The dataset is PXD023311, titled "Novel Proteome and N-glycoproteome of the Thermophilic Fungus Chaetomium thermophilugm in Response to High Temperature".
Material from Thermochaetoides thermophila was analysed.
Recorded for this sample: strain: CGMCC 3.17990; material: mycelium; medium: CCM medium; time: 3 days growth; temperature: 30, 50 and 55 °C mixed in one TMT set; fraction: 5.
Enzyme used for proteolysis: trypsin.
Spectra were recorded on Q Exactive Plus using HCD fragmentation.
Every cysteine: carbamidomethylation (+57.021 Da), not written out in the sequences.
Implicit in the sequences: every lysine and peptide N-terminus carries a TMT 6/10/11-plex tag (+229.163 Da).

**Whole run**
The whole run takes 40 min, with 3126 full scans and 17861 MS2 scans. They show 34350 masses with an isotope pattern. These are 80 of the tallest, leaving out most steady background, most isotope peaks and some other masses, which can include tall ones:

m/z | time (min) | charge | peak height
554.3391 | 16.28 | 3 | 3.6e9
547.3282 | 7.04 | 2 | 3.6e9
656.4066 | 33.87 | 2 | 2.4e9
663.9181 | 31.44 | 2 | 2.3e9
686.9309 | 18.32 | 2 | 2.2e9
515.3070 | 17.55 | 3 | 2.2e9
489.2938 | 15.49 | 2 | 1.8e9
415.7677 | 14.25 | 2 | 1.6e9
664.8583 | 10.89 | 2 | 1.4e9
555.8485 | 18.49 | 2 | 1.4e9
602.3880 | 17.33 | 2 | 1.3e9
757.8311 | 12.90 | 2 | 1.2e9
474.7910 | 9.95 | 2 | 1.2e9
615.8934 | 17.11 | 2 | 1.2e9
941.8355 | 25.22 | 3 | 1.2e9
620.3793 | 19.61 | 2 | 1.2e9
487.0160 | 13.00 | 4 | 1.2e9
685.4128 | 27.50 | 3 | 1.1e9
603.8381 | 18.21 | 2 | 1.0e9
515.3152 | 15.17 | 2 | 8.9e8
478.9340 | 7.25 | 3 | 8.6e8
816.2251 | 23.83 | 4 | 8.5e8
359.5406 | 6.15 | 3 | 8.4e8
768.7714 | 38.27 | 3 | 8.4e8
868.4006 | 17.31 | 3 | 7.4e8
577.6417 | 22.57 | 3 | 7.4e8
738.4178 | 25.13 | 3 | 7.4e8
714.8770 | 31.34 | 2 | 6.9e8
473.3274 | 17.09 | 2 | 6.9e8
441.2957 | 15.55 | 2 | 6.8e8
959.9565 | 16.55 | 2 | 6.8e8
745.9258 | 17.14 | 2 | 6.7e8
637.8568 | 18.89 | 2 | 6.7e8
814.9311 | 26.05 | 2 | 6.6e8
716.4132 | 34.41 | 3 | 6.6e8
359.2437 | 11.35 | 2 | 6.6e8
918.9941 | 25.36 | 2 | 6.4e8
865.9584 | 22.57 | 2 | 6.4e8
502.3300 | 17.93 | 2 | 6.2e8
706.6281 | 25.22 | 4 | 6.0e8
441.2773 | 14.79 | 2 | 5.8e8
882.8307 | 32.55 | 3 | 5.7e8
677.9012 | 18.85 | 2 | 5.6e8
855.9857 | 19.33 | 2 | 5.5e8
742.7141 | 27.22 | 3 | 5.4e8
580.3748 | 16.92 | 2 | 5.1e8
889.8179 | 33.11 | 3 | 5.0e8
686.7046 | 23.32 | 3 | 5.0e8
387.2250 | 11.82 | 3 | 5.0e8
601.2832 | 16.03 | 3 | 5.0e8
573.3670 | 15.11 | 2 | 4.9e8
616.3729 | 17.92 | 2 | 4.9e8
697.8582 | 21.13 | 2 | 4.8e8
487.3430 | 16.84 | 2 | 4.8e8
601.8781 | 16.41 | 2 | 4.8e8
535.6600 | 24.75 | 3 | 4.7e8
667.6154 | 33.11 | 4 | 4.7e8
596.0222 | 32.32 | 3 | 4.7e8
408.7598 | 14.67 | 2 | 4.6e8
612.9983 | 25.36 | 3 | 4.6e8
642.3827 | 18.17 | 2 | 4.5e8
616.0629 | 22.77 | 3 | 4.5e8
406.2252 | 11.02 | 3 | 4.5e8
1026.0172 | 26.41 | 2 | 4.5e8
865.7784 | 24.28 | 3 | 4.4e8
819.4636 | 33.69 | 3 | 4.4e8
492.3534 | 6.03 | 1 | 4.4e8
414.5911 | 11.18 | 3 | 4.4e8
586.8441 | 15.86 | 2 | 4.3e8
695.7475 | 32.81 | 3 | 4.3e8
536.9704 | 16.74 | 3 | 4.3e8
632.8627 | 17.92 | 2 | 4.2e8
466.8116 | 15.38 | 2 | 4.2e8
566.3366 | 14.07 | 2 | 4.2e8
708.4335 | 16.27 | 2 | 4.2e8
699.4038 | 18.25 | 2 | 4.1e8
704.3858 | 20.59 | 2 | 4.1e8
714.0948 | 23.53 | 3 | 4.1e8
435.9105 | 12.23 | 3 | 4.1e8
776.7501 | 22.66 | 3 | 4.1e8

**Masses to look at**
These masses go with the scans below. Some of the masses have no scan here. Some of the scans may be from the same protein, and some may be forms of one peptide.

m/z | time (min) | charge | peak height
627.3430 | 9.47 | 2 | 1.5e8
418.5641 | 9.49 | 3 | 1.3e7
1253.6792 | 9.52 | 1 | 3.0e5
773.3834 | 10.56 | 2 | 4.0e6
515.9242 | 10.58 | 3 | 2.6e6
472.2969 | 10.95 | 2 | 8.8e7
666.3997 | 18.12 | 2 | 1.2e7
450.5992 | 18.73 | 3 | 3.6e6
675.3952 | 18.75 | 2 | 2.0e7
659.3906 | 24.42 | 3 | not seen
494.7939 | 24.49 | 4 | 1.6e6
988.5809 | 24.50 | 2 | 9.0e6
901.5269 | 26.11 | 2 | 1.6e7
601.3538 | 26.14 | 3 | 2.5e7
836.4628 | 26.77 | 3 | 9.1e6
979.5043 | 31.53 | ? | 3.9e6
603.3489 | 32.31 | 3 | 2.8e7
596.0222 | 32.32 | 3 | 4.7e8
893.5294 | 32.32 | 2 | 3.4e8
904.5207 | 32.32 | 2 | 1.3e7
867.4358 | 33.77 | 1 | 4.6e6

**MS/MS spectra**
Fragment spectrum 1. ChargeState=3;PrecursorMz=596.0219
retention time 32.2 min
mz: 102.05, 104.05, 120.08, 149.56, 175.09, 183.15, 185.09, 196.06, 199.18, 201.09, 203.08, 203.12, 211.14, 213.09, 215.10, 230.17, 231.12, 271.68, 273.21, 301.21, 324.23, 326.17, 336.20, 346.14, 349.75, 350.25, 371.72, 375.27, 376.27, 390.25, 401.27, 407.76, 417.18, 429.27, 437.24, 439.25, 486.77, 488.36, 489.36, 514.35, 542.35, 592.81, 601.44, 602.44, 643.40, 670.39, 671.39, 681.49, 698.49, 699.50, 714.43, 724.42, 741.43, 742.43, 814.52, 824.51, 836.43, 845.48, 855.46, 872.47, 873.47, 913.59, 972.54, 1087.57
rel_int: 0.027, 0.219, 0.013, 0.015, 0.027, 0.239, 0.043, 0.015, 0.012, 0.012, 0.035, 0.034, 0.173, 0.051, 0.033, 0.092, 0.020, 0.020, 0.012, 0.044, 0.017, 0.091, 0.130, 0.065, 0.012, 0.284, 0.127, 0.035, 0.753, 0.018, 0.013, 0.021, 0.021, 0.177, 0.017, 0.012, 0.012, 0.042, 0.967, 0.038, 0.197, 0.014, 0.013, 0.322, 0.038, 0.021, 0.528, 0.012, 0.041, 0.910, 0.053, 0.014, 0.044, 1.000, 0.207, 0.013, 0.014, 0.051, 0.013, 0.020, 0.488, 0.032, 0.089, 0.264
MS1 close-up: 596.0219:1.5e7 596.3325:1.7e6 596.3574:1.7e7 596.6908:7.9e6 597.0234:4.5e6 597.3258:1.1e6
Candidate peptides: {"AQLEAMVDPLIK": 0.99}
Protein: Iron-sulfur cluster biogenesis chaperone, mitochondrial (CTHT_0033740, G0S5V3, Chaetomium thermophilum)
Peak identities: 102.05 (E immonium); 104.05 (M immonium); 175.09 (internal AM-CO); 183.15 (internal PL-CO); 185.09 (internal DP-CO); 201.09 (internal EA); 203.08 (internal AM); 203.12 (internal MV-CO); 211.14 (internal PL); 213.09 (internal DP); 215.10 (internal VD); 230.17 (tag ion); 231.12 (internal MV); 273.21 (a1); 301.21 (b1); 324.23 (internal PLI); 326.17 (internal DPL); 346.14 (internal MVD); 350.25 (y4^2+); 376.27 (y1); 401.27 (a2); 407.76 (y5^2+); 417.18 (internal AMVD); 429.27 (b2); 439.25 (internal DPLI); 489.36 (y2); 514.35 (a3); 542.35 (b3); 602.44 (y3); 643.40 (a4); 670.39 (y10-H2O^2+); 671.39 (b4); 681.49 (y4-H2O); 699.50 (y4); 714.43 (a5); 724.42 (b5-H2O); 742.43 (b5); 814.52 (y5); 845.48 (a6); 855.46 (b6-H2O); 873.47 (b6); 913.59 (y6); 972.54 (b7); 1087.57 (b8)

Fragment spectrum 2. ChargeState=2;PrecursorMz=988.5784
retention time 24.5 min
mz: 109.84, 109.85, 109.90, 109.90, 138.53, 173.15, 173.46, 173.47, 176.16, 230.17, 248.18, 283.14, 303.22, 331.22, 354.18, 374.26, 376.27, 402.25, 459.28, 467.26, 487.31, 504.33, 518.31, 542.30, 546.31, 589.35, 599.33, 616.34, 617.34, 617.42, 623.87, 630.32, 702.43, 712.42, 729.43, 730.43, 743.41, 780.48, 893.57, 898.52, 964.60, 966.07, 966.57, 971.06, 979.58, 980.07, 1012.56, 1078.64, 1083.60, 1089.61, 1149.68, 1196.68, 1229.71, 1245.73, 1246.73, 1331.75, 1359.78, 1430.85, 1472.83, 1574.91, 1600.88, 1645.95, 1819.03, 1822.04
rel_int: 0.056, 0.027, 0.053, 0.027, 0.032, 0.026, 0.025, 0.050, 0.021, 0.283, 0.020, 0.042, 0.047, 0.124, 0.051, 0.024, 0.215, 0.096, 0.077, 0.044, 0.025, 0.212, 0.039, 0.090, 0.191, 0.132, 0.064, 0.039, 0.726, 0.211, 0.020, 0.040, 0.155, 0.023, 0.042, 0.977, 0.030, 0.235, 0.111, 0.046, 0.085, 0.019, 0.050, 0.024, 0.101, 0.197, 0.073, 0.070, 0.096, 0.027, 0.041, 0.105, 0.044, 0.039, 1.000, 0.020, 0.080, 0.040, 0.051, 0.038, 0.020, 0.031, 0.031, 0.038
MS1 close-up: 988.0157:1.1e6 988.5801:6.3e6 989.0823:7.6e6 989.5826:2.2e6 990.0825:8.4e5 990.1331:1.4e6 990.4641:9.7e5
Candidate peptides: {"TAGSAIPANALYLQK": 0.99}
Protein: Mannose-1-phosphate guanyltransferase (CTHT_0063970, G0SEJ5, Chaetomium thermophilum)
Peak identities: 230.17 (tag ion); 283.14 (internal PAN); 303.22 (a1); 331.22 (b1); 354.18 (internal PANA); 374.26 (a2); 376.27 (y1); 402.25 (b2); 459.28 (b3); 467.26 (internal PANAL); 487.31 (y2-NH3); 504.33 (y2); 518.31 (a4); 546.31 (b4); 589.35 (a5); 599.33 (b5-H2O); 617.34 (b5); 617.42 (y3); 623.87 (y9^2+); 630.32 (internal PANALY); 702.43 (a6); 712.42 (b6-H2O); 730.43 (b6); 780.48 (y4); 893.57 (y5); 898.52 (b8); 964.60 (y6); 979.58 (precursor-H2O^2+); 980.07 (precursor-NH3^2+); 1012.56 (b9); 1078.64 (y7); 1083.60 (b10); 1149.68 (y8); 1196.68 (b11); 1229.71 (y9-NH3); 1246.73 (y9); 1430.85 (y11); 1472.83 (b13); 1574.91 (y13); 1600.88 (b14); 1645.95 (y14)

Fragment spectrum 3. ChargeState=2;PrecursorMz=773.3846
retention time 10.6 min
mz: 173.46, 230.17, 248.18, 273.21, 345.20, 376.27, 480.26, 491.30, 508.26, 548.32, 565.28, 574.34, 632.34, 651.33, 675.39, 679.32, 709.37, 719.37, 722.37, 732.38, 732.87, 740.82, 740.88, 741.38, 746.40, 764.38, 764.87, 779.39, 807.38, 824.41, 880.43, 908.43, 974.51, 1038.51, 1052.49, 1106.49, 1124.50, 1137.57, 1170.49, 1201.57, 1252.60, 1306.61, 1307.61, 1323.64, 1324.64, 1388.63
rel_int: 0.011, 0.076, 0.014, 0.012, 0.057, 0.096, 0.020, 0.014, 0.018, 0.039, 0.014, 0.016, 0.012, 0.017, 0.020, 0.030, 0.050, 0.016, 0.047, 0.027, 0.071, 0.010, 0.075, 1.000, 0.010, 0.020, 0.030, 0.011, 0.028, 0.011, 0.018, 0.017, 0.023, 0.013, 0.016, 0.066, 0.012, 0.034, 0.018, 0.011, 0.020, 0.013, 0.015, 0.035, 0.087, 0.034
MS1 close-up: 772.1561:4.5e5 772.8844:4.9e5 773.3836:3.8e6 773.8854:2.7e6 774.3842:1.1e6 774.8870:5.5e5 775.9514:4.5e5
Candidate peptides: {"DYGNQTM(+15.99)DK": 0.99}
Protein: Chorismate synthase (CTHT_0015480, G0S202, Chaetomium thermophilum)
Peak identities: 230.17 (tag ion); 345.20 (b1); 376.27 (y1); 480.26 (a2); 491.30 (y2); 508.26 (b2); 565.28 (b3); 574.34 (y3-CH4SO); 651.33 (a4); 675.39 (y4-CH4SO); 679.32 (b4); 741.38 (precursor-CH4SO^2+); 764.38 (precursor-H2O^2+); 764.87 (precursor-NH3^2+); 779.39 (a5); 807.38 (b5); 880.43 (a6); 908.43 (b6); 974.51 (y7-CH4SO); 1038.51 (y7); 1106.49 (b8-CH4SO); 1137.57 (y8-CH4SO); 1170.49 (b8); 1201.57 (y8)

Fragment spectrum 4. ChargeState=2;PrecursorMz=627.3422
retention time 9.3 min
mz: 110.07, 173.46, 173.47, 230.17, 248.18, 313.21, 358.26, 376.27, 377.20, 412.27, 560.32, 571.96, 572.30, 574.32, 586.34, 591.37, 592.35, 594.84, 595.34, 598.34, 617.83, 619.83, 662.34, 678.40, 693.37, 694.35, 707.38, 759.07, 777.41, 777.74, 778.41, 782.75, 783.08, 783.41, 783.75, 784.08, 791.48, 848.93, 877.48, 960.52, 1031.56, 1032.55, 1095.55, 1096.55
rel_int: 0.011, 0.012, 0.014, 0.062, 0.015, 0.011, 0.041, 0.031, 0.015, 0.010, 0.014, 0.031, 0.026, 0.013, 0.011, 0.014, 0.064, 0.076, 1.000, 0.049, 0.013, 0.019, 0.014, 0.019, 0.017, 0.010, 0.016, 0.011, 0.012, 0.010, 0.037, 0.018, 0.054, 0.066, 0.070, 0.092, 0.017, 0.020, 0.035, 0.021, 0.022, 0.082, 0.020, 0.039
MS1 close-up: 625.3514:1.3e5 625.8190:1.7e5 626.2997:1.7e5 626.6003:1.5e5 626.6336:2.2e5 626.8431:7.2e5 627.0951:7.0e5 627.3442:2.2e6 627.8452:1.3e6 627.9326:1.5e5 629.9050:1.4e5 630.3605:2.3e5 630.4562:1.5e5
Candidate peptides: {"M(+15.99)VADSEK": 0.90}
Protein: Iron-sulfur cluster biogenesis chaperone, mitochondrial (CTHT_0033740, G0S5V3, Chaetomium thermophilum)
Peak identities: 230.17 (tag ion); 358.26 (y1-H2O); 376.27 (y1); 377.20 (b1); 412.27 (b2-CH4SO); 592.35 (y3); 595.34 (precursor-CH4SO^2+); 598.34 (b4-CH4SO); 662.34 (b4); 707.38 (y4); 778.41 (y5); 877.48 (y6)

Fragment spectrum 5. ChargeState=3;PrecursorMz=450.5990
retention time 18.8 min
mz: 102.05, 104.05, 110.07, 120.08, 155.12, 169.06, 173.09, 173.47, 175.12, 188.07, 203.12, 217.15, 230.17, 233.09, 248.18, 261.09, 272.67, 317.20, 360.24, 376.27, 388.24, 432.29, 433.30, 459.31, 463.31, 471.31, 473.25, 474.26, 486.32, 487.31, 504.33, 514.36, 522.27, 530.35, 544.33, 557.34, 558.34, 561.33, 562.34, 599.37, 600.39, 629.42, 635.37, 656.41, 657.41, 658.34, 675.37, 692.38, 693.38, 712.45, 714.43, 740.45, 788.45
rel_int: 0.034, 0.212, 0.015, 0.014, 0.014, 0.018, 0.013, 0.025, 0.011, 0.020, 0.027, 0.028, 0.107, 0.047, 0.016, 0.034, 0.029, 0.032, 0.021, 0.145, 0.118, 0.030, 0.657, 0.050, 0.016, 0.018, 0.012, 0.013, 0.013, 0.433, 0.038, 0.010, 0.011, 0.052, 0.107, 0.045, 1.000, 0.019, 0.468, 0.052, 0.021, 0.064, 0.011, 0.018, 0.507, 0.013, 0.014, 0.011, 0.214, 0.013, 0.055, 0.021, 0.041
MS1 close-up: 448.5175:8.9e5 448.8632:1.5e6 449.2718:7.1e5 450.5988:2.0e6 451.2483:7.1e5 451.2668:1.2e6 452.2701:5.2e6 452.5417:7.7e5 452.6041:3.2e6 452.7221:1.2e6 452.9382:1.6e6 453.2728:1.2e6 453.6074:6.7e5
Candidate peptides: {"SAVAVMEGK": 0.99}
Protein: Iron-sulfur cluster biogenesis chaperone, mitochondrial (CTHT_0033740, G0S5V3, Chaetomium thermophilum)
Peak identities: 102.05 (E immonium); 104.05 (M immonium); 217.15 (y2^2+); 230.17 (tag ion); 233.09 (internal ME-CO); 261.09 (internal ME); 272.67 (y3-H2O^2+); 317.20 (b1); 360.24 (a2); 376.27 (y1); 388.24 (b2); 433.30 (y2); 459.31 (a3); 487.31 (b3); 530.35 (a4); 544.33 (y3-H2O); 558.34 (b4); 562.34 (y3); 629.42 (a5); 657.41 (b5); 675.37 (y4-H2O); 693.38 (y4); 788.45 (b6)

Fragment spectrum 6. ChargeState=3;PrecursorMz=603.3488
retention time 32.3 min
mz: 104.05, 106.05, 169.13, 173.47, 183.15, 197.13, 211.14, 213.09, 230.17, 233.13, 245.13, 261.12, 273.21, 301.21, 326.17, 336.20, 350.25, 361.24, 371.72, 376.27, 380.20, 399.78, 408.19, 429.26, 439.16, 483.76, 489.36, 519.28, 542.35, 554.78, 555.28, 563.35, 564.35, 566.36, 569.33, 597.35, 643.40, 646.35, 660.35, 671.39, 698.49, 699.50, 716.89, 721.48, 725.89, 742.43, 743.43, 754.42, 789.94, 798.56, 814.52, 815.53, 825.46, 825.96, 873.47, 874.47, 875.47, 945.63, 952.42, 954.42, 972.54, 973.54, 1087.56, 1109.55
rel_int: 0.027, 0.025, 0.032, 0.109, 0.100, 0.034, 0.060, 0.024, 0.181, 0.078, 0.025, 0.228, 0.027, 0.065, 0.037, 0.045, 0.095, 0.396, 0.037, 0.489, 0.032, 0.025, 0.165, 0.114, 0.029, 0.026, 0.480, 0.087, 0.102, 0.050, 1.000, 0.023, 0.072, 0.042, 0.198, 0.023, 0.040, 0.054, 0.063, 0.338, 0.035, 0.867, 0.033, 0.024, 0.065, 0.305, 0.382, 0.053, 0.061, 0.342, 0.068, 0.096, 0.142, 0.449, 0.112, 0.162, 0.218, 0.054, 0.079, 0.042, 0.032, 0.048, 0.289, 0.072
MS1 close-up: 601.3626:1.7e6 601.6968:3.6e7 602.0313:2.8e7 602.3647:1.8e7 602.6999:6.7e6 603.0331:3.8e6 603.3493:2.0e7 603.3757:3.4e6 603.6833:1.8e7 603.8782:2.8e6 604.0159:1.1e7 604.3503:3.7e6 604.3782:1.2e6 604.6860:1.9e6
Against scan 1, this peptide measures about 21.98 Da heavier. The peaks in common include scan 1's b4, b5, b6, b7, y1, y2, y4 and y4^2+. Moved by the same mass: scan 1's b8 to 1109.55.
Candidate peptides: {"AQLEAMVDPLIK with a sodium ion in place of a proton (+21.982 Da); the site is not settled": 0.90}
Protein: Iron-sulfur cluster biogenesis chaperone, mitochondrial (CTHT_0033740, G0S5V3, Chaetomium thermophilum)
Peak identities: 104.05 (M immonium); 230.17 (tag ion); 273.21 (a1); 301.21 (b1); 350.25 (y4^2+); 376.27 (y1); 429.26 (b2); 439.16 (internal AMVD(+21.98)); 489.36 (y2); 542.35 (b3); 569.33 (y8^2+); 597.35 (precursor-H2O^3+); 643.40 (a4); 671.39 (b4); 699.50 (y4); 742.43 (b5); 754.42 (y11^2+); 873.47 (b6); 972.54 (b7); 1109.55 (b8)

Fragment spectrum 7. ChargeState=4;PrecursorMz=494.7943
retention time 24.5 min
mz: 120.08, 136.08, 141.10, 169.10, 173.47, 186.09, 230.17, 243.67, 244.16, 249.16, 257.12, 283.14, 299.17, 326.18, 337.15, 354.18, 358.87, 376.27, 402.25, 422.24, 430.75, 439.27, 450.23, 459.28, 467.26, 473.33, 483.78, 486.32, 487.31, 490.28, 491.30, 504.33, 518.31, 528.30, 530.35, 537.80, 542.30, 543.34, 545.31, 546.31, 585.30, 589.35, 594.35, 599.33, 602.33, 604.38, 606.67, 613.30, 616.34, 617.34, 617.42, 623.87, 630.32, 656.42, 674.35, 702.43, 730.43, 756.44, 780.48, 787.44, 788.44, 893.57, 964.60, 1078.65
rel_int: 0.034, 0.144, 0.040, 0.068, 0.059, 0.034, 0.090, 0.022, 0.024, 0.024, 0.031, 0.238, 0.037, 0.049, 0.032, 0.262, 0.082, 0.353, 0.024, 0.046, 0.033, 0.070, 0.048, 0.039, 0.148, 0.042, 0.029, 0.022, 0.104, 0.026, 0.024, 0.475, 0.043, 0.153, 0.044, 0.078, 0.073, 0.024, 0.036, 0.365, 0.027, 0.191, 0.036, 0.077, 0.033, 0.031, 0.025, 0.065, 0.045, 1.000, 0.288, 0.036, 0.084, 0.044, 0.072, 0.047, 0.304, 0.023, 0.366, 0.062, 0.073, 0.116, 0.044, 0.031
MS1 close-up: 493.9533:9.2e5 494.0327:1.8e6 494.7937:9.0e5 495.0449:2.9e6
Same neutral mass as scan 2, at another charge and at about the same time. Shared peaks include scan 2's y1, y2, y3, y4, y5, y6, y7 and y9^2+.
Candidate peptides: {"TAGSAIPANALYLQK": 0.99}
Protein: Mannose-1-phosphate guanyltransferase (CTHT_0063970, G0SEJ5, Chaetomium thermophilum)
Peak identities: 136.08 (Y immonium); 141.10 (internal PA-CO); 169.10 (internal PA); 186.09 (internal AN); 230.17 (tag ion); 244.16 (y2-NH3^2+); 257.12 (internal ANA); 283.14 (internal PAN); 299.17 (internal NAL); 354.18 (internal PANA); 376.27 (y1); 402.25 (b2); 459.28 (b3); 467.26 (internal PANAL); 486.32 (y2-H2O); 487.31 (y2-NH3); 504.33 (y2); 518.31 (a4); 528.30 (b4-H2O); 546.31 (b4); 589.35 (a5); 599.33 (b5-H2O); 617.34 (b5); 617.42 (y3); 623.87 (y9^2+); 630.32 (internal PANALY); 702.43 (a6); 730.43 (b6); 780.48 (y4); 893.57 (y5); 964.60 (y6); 1078.65 (y7)

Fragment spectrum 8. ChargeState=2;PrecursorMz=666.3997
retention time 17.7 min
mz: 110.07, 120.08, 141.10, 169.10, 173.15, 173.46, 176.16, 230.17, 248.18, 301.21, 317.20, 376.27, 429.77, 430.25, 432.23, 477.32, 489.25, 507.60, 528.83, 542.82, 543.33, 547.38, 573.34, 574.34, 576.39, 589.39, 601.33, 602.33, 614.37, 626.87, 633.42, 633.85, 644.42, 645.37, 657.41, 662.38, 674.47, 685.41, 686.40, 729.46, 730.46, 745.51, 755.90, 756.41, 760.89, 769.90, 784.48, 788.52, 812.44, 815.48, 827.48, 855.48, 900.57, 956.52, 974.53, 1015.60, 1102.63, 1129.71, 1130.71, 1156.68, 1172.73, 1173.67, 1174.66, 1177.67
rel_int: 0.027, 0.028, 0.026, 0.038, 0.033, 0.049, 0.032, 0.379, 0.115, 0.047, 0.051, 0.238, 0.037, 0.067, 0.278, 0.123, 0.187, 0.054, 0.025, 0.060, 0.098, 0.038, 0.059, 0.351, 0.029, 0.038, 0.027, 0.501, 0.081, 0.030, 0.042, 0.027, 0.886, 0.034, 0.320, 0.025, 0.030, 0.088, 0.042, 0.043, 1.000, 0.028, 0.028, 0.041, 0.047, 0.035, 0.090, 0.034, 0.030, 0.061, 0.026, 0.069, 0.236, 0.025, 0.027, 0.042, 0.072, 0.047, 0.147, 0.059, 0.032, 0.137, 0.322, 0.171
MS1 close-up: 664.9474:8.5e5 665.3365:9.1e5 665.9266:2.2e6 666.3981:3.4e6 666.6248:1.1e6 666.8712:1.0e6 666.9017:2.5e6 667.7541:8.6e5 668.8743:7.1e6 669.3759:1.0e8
Candidate peptides: {"SN(+0.98)GIPGVTK": 0.99}
Protein: Mannose-1-phosphate guanyltransferase (CTHT_0063970, G0SEJ5, Chaetomium thermophilum)
Peak identities: 230.17 (tag ion); 317.20 (b1); 376.27 (y1); 432.23 (b2); 477.32 (y2); 489.25 (b3); 574.34 (a4); 576.39 (y3); 602.33 (b4); 633.42 (y4); 730.46 (y5); 756.41 (b6); 827.48 (a7); 855.48 (b7); 900.57 (y7); 956.52 (b8); 1015.60 (y8)

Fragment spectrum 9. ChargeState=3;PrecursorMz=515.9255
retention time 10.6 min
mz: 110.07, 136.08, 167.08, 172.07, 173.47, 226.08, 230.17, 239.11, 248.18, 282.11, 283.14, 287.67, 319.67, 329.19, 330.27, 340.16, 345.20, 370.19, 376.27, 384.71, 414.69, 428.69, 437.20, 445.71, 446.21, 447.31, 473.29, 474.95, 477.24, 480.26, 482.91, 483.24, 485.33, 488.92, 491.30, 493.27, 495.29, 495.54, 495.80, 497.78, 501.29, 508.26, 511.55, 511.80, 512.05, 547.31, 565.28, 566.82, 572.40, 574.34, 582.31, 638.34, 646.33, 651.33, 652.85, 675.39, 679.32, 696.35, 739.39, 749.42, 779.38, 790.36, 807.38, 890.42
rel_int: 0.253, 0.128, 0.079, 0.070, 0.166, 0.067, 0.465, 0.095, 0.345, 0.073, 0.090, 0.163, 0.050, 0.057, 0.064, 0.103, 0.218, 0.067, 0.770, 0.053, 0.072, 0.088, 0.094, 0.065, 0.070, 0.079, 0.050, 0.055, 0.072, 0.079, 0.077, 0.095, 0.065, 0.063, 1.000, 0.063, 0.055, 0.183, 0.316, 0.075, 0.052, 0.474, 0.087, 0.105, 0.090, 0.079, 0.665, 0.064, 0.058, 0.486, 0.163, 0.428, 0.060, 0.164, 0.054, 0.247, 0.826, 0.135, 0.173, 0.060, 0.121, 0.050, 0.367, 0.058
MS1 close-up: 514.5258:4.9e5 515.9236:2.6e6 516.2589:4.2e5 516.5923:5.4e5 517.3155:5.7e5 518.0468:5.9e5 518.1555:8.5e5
Same neutral mass as scan 3, in a different charge state and at about the same time. The peaks in common include that scan's b1, b2, b3, b4, b5, y1 and y2.
Candidate peptides: {"DYGNQTM(+15.99)DK": 0.99}
Protein: Chorismate synthase (CTHT_0015480, G0S202, Chaetomium thermophilum)
Peak identities: 136.08 (Y immonium); 172.07 (internal GN); 230.17 (tag ion); 287.67 (y3-CH4SO^2+); 319.67 (y3^2+); 345.20 (b1); 370.19 (y4^2+); 376.27 (y1); 473.29 (y2-H2O); 480.26 (a2); 491.30 (y2); 508.26 (b2); 565.28 (b3); 574.34 (y3-CH4SO); 638.34 (y3); 651.33 (a4); 675.39 (y4-CH4SO); 679.32 (b4); 739.39 (y4); 779.38 (a5); 790.36 (b5-NH3); 807.38 (b5); 890.42 (b6-H2O)

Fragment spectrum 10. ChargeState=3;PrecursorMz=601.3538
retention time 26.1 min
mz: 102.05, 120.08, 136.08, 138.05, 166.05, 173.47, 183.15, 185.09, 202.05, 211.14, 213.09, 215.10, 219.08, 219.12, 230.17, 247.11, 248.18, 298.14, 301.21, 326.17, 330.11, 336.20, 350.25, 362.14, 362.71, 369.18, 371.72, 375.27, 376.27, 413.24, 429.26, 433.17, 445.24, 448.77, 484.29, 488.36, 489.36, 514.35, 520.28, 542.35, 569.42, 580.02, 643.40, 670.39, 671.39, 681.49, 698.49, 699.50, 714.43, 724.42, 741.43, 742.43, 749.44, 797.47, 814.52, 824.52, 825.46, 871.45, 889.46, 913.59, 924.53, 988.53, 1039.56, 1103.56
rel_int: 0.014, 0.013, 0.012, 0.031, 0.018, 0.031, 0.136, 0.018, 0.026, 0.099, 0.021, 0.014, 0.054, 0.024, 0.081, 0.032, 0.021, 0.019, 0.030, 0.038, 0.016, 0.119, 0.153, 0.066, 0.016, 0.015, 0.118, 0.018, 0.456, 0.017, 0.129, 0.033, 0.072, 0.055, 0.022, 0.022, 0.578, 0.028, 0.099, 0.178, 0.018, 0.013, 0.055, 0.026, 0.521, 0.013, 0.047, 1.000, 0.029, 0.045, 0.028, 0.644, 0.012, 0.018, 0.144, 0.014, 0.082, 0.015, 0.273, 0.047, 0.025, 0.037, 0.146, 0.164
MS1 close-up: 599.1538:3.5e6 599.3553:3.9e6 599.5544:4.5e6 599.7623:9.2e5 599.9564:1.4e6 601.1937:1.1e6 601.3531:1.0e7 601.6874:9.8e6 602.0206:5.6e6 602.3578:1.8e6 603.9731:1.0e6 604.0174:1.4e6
Against scan 1, this peptide measures about 16.00 Da heavier. Shared peaks include scan 1's b4, b5, y1, y2, y4, y4^2+, y5 and y6. Shifted by that mass: scan 1's b6 to 889.46, b7 to 988.53, b8 to 1103.56.
Candidate peptides: {"AQLEAM(+15.99)VDPLIK": 0.99}
Protein: Iron-sulfur cluster biogenesis chaperone, mitochondrial (CTHT_0033740, G0S5V3, Chaetomium thermophilum)
Peak identities: 102.05 (E immonium); 183.15 (internal PL-CO); 185.09 (internal DP-CO); 211.14 (internal PL); 213.09 (internal DP); 215.10 (internal VD); 219.08 (internal AM(+15.99)); 219.12 (internal M(+15.99)V-CO); 230.17 (tag ion); 247.11 (internal M(+15.99)V); 301.21 (b1); 326.17 (internal DPL); 350.25 (y4^2+); 362.14 (internal M(+15.99)VD); 376.27 (y1); 429.26 (b2); 433.17 (internal AM(+15.99)VD); 489.36 (y2); 514.35 (a3); 542.35 (b3); 580.02 (precursor-CH4SO^3+); 643.40 (a4); 671.39 (b4); 681.49 (y4-H2O); 699.50 (y4); 714.43 (a5); 724.42 (b5-H2O); 742.43 (b5); 814.52 (y5); 825.46 (b6-CH4SO); 871.45 (b6-H2O); 889.46 (b6); 913.59 (y6); 924.53 (b7-CH4SO); 988.53 (b7); 1039.56 (b8-CH4SO); 1103.56 (b8)

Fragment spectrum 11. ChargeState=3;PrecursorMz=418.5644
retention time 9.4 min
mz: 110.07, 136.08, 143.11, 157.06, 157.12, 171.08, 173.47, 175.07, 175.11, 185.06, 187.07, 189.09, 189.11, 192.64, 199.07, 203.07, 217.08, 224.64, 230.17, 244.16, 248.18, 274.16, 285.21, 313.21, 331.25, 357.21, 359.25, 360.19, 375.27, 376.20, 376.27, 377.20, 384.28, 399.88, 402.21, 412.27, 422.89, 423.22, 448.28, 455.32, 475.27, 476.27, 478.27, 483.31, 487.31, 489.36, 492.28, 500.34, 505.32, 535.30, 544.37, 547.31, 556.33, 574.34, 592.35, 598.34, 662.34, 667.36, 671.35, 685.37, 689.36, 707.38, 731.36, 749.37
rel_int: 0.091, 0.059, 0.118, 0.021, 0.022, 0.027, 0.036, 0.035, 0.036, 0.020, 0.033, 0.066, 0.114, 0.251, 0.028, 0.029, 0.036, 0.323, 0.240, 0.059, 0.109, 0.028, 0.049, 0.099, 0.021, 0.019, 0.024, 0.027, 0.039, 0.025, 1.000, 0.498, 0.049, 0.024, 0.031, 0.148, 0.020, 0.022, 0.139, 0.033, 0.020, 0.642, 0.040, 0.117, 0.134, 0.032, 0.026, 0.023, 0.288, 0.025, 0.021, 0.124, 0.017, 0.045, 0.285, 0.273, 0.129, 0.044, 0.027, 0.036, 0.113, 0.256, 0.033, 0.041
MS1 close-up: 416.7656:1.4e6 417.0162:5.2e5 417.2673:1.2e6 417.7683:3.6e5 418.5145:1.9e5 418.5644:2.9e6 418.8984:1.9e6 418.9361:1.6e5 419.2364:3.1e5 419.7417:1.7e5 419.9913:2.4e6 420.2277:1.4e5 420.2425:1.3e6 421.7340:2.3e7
Same neutral mass as scan 4, at another charge and at about the same time. Recurring here: that scan's b1, b4, y1, y3 and y4.
Candidate peptides: {"M(+15.99)VADSEK": 0.99}
Protein: Iron-sulfur cluster biogenesis chaperone, mitochondrial (CTHT_0033740, G0S5V3, Chaetomium thermophilum)
Peak identities: 175.07 (internal DS-CO); 185.06 (internal DS-H2O); 187.07 (internal AD); 189.09 (internal SE-CO); 199.07 (internal SE-H2O); 203.07 (internal DS); 217.08 (internal SE); 230.17 (tag ion); 244.16 (y2-H2O^2+); 359.25 (y1-NH3); 376.27 (y1); 377.20 (b1); 412.27 (b2-CH4SO); 448.28 (a2); 476.27 (b2); 483.31 (b3-CH4SO); 487.31 (y2-H2O); 505.32 (y2); 547.31 (b3); 574.34 (y3-H2O); 592.35 (y3); 598.34 (b4-CH4SO); 662.34 (b4); 685.37 (b5-CH4SO); 689.36 (y4-H2O); 707.38 (y4); 731.36 (b5-H2O); 749.37 (b5)

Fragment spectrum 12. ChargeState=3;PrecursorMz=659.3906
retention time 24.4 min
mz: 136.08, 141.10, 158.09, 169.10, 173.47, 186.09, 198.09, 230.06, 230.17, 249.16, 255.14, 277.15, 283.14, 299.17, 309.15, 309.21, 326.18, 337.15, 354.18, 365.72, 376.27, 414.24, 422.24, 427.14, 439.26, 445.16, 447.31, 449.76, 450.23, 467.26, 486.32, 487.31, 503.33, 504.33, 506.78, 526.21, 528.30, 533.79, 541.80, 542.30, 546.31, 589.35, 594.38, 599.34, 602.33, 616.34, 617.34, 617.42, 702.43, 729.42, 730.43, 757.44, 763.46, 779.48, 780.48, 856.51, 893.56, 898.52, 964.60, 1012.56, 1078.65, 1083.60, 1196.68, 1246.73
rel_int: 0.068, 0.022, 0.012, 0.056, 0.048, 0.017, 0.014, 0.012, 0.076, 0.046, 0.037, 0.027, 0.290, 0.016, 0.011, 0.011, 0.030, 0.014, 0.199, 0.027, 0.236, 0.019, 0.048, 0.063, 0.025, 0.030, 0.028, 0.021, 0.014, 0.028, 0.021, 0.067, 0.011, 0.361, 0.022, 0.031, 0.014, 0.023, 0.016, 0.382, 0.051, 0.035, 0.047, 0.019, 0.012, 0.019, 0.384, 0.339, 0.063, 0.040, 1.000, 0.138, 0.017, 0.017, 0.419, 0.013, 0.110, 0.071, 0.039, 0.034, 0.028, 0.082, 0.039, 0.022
The same neutral mass as scan 7, in a different charge state and at about the same time. The peaks in common include that scan's b6, y1, y2, y3, y4, y5, y6 and y7.
Candidate peptides: {"TAGSAIPANALYLQK": 0.99}
Protein: Mannose-1-phosphate guanyltransferase (CTHT_0063970, G0SEJ5, Chaetomium thermophilum)
Peak identities: 136.08 (Y immonium); 141.10 (internal PA-CO); 158.09 (internal AN-CO); 169.10 (internal PA); 186.09 (internal AN); 230.17 (tag ion); 249.16 (internal LY-CO); 277.15 (internal LY); 283.14 (internal PAN); 299.17 (internal NAL); 309.21 (y3^2+); 354.18 (internal PANA); 376.27 (y1); 467.26 (internal PANAL); 486.32 (y2-H2O); 487.31 (y2-NH3); 504.33 (y2); 528.30 (b4-H2O); 546.31 (b4); 589.35 (a5); 599.34 (b5-H2O); 617.34 (b5); 617.42 (y3); 702.43 (a6); 730.43 (b6); 763.46 (y4-NH3); 780.48 (y4); 893.56 (y5); 898.52 (b8); 964.60 (y6); 1012.56 (b9); 1078.65 (y7); 1083.60 (b10); 1196.68 (b11); 1246.73 (y9)

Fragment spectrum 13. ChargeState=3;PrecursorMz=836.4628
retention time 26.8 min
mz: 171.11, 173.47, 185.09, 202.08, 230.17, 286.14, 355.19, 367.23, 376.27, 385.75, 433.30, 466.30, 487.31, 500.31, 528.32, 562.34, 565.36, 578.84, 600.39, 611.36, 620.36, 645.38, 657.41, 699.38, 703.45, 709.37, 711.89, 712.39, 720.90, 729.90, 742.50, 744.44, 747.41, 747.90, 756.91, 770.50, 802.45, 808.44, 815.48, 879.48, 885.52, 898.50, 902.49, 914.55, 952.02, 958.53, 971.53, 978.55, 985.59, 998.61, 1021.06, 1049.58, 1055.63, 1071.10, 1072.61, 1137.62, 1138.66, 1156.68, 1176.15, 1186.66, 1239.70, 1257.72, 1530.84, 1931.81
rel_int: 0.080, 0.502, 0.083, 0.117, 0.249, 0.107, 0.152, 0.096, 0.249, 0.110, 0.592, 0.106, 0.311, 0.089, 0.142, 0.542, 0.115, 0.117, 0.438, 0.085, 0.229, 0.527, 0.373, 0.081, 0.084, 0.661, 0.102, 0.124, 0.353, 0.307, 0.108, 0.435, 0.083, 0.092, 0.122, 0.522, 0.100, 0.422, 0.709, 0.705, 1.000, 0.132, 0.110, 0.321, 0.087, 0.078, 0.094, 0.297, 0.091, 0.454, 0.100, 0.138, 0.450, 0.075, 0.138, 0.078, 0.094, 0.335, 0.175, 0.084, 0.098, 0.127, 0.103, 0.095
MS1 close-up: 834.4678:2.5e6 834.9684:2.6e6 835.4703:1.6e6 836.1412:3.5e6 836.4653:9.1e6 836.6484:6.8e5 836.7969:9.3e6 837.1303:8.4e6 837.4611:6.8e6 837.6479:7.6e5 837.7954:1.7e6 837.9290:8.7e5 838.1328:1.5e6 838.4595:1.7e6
Relative to scan 5, this peptide measures about 1157.59 Da heavier. The peaks in common include scan 5's y1, y2 and y3.
Candidate peptides: {"GTVIGIDLGTTNSAVAVM(+15.99)EGK": 0.99}
Protein: Iron-sulfur cluster biogenesis chaperone, mitochondrial (CTHT_0033740, G0S5V3, Chaetomium thermophilum)
Peak identities: 171.11 (internal IG); 202.08 (internal NS); 230.17 (tag ion); 286.14 (internal GID); 355.19 (y4^2+); 376.27 (y1); 433.30 (y2); 487.31 (b3); 562.34 (y3); 600.39 (b4); 645.38 (y4-CH4SO); 657.41 (b5); 709.37 (y4); 742.50 (a6); 744.44 (y5-CH4SO); 770.50 (b6); 808.44 (y5); 815.48 (y6-CH4SO); 879.48 (y6); 885.52 (b7); 914.55 (y7-CH4SO); 978.55 (y7); 985.59 (y8-CH4SO); 998.61 (b8); 1049.58 (y8); 1055.63 (b9); 1072.61 (y9-CH4SO); 1138.66 (b10-H2O); 1156.68 (b10); 1186.66 (y10-CH4SO); 1239.70 (b11-H2O); 1257.72 (b11)

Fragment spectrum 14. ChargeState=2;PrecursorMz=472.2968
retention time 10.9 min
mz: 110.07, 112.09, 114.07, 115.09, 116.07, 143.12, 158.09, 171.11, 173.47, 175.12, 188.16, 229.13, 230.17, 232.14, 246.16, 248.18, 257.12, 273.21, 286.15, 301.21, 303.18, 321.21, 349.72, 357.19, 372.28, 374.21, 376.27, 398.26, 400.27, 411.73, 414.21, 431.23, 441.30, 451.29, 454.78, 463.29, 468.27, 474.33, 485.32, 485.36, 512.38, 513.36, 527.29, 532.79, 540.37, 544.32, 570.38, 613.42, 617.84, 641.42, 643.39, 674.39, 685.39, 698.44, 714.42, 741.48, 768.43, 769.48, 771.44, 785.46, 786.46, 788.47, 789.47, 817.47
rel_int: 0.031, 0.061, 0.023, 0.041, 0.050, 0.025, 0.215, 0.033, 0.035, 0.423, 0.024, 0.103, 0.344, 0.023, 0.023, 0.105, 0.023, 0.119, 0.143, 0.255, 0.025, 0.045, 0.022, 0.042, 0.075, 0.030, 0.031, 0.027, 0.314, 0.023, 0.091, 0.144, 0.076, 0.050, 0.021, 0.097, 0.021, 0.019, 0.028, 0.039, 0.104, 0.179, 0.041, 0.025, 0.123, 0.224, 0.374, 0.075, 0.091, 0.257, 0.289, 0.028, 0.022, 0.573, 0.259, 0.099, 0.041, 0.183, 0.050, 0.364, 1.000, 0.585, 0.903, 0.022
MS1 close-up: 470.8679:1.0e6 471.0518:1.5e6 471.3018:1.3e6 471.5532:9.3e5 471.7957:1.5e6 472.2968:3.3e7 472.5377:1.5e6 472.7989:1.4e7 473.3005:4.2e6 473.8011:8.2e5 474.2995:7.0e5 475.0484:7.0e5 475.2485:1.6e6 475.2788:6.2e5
Candidate peptides: {"AVIGAGAR": 0.99}
Protein: Mannose-1-phosphate guanyltransferase (CTHT_0063970, G0SEJ5, Chaetomium thermophilum)
Peak identities: 112.09 (R-NH3 immonium); 143.12 (internal IG-CO); 158.09 (y1-NH3); 171.11 (internal IG); 175.12 (y1); 229.13 (y2-NH3); 230.17 (tag ion); 246.16 (y2); 257.12 (internal GAGA); 273.21 (a1); 286.15 (y3-NH3); 301.21 (b1); 303.18 (y3); 357.19 (y4-NH3); 372.28 (a2); 374.21 (y4); 400.27 (b2); 414.21 (y5-NH3); 431.23 (y5); 463.29 (precursor-H2O^2+); 485.36 (a3); 513.36 (b3); 527.29 (y6-NH3); 544.32 (y6); 570.38 (b4); 613.42 (a5); 641.42 (b5); 643.39 (y7); 698.44 (b6); 741.48 (a7); 769.48 (b7)

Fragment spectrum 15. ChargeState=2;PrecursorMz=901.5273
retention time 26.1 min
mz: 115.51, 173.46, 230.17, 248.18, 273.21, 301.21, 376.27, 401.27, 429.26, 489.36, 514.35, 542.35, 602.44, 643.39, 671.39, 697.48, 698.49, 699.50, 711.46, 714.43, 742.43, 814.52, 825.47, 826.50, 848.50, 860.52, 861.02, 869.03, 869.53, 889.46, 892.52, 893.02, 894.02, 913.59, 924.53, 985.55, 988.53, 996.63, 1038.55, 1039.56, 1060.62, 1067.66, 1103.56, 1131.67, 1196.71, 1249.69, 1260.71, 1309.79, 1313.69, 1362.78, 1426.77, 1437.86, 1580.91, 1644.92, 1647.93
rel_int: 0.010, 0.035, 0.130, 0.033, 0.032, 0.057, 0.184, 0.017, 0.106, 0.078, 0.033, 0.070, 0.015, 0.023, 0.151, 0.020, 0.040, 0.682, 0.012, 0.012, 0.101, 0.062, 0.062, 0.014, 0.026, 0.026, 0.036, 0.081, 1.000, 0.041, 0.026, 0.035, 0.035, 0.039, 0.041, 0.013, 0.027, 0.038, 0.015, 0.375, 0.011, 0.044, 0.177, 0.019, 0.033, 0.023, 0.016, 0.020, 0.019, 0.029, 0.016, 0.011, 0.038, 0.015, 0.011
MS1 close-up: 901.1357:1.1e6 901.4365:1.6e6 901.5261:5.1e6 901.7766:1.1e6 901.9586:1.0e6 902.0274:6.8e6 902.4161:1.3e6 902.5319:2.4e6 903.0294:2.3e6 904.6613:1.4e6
The same neutral mass as scan 10, at another charge and at about the same time. Shared peaks include scan 10's b6, b7, b8, y1, y2, y4, y5 and y6.
Candidate peptides: {"AQLEAM(+15.99)VDPLIK": 0.99}
Protein: Iron-sulfur cluster biogenesis chaperone, mitochondrial (CTHT_0033740, G0S5V3, Chaetomium thermophilum)
Peak identities: 230.17 (tag ion); 273.21 (a1); 301.21 (b1); 376.27 (y1); 401.27 (a2); 429.26 (b2); 489.36 (y2); 514.35 (a3); 542.35 (b3); 602.44 (y3); 643.39 (a4); 671.39 (b4); 699.50 (y4); 714.43 (a5); 742.43 (b5); 814.52 (y5); 825.47 (b6-CH4SO); 869.53 (precursor-CH4SO^2+); 889.46 (b6); 892.52 (precursor-H2O^2+); 893.02 (precursor-NH3^2+); 913.59 (y6); 924.53 (b7-CH4SO); 988.53 (b7); 996.63 (y7-CH4SO); 1039.56 (b8-CH4SO); 1060.62 (y7); 1067.66 (y8-CH4SO); 1103.56 (b8); 1131.67 (y8); 1196.71 (y9-CH4SO); 1249.69 (b10-CH4SO); 1260.71 (y9); 1309.79 (y10-CH4SO); 1313.69 (b10); 1362.78 (b11-CH4SO); 1426.77 (b11); 1437.86 (y11-CH4SO)

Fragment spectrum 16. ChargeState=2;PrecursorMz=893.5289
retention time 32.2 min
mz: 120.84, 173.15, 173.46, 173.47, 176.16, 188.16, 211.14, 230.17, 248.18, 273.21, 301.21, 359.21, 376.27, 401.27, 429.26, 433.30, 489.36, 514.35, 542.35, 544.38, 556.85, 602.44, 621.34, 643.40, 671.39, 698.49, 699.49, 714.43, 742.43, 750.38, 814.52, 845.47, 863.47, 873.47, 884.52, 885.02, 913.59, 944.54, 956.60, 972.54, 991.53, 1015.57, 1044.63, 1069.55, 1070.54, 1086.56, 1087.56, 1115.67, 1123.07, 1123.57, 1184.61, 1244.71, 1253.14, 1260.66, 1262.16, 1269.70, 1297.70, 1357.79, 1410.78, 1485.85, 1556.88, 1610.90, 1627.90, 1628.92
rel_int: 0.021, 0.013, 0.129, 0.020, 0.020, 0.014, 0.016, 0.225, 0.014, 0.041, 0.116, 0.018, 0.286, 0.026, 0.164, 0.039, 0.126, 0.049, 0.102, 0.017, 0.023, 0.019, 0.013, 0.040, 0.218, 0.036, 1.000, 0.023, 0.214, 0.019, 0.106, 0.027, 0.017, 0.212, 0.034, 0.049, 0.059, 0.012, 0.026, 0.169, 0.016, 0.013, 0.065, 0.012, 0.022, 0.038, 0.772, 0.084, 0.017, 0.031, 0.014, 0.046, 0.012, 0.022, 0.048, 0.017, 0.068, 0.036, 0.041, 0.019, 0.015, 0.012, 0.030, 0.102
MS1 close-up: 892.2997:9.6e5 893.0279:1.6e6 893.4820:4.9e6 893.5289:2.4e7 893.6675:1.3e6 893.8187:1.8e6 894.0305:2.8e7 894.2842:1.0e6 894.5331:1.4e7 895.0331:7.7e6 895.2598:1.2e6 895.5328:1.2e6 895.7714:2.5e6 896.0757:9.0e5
The same neutral mass as scan 1, at another charge and at about the same time. Shared peaks include scan 1's b7, b8, y1, y2, y3, y4, y5 and y6.
Candidate peptides: {"AQLEAMVDPLIK": 0.99}
Protein: Iron-sulfur cluster biogenesis chaperone, mitochondrial (CTHT_0033740, G0S5V3, Chaetomium thermophilum)
Peak identities: 211.14 (internal PL); 230.17 (tag ion); 273.21 (a1); 301.21 (b1); 376.27 (y1); 401.27 (a2); 429.26 (b2); 489.36 (y2); 514.35 (a3); 542.35 (b3); 602.44 (y3); 643.40 (a4); 671.39 (b4); 699.49 (y4); 714.43 (a5); 742.43 (b5); 814.52 (y5); 845.47 (a6); 873.47 (b6); 884.52 (precursor-H2O^2+); 885.02 (precursor-NH3^2+); 913.59 (y6); 944.54 (a7); 972.54 (b7); 1044.63 (y7); 1069.55 (b8-H2O); 1070.54 (b8-NH3); 1087.56 (b8); 1115.67 (y8); 1184.61 (b9); 1244.71 (y9); 1269.70 (a10); 1297.70 (b10); 1357.79 (y10); 1410.78 (b11); 1485.85 (y11)

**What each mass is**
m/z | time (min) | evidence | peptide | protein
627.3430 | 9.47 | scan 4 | M(+15.99)VADSEK | Iron-sulfur cluster biogenesis chaperone, mitochondrial (G0S5V3)
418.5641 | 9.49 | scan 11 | M(+15.99)VADSEK | Iron-sulfur cluster biogenesis chaperone, mitochondrial (G0S5V3)
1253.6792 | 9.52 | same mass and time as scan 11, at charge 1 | M(+15.99)VADSEK | Iron-sulfur cluster biogenesis chaperone, mitochondrial (G0S5V3)
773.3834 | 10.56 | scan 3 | DYGNQTM(+15.99)DK | Chorismate synthase (G0S202)
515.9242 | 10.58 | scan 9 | DYGNQTM(+15.99)DK | Chorismate synthase (G0S202)
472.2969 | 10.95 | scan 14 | AVIGAGAR | Mannose-1-phosphate guanyltransferase (G0SEJ5)
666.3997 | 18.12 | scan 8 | SN(+0.98)GIPGVTK | Mannose-1-phosphate guanyltransferase (G0SEJ5)
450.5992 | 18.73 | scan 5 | SAVAVMEGK | Iron-sulfur cluster biogenesis chaperone, mitochondrial (G0S5V3)
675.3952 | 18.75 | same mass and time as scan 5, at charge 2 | SAVAVMEGK | Iron-sulfur cluster biogenesis chaperone, mitochondrial (G0S5V3)
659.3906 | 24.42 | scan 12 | TAGSAIPANALYLQK | Mannose-1-phosphate guanyltransferase (G0SEJ5)
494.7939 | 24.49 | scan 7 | TAGSAIPANALYLQK | Mannose-1-phosphate guanyltransferase (G0SEJ5)
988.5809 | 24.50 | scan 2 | TAGSAIPANALYLQK | Mannose-1-phosphate guanyltransferase (G0SEJ5)
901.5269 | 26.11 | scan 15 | AQLEAM(+15.99)VDPLIK | Iron-sulfur cluster biogenesis chaperone, mitochondrial (G0S5V3)
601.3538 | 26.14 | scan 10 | AQLEAM(+15.99)VDPLIK | Iron-sulfur cluster biogenesis chaperone, mitochondrial (G0S5V3)
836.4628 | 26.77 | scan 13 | GTVIGIDLGTTNSAVAVM(+15.99)EGK | Iron-sulfur cluster biogenesis chaperone, mitochondrial (G0S5V3)
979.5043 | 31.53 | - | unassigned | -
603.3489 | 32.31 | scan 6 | AQLEAMVDPLIK + a sodium ion in place of a proton (+21.982 Da) (site open) | Iron-sulfur cluster biogenesis chaperone, mitochondrial (G0S5V3)
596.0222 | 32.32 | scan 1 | AQLEAMVDPLIK | Iron-sulfur cluster biogenesis chaperone, mitochondrial (G0S5V3)
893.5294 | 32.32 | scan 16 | AQLEAMVDPLIK | Iron-sulfur cluster biogenesis chaperone, mitochondrial (G0S5V3)
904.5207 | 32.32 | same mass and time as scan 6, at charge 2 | AQLEAMVDPLIK, carrying a sodium ion in place of a proton (+21.982 Da) at an undetermined site | Iron-sulfur cluster biogenesis chaperone, mitochondrial (G0S5V3)
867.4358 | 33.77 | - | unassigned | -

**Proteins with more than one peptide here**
- Scans 1, 4, 5, 6, 10, 11, 13, 15 and 16: 4 peptides of Iron-sulfur cluster biogenesis chaperone, mitochondrial (CTHT_0033740, G0S5V3, Chaetomium thermophilum). These scans cover residues 41-61, 337-348 and 549-555 of its 663 residues.
- Scans 2, 7, 8, 12 and 14: 3 peptides of Mannose-1-phosphate guanyltransferase (CTHT_0063970, G0SEJ5, Chaetomium thermophilum). These scans cover residues 11-19, 281-295 and 339-346 of its 441 residues.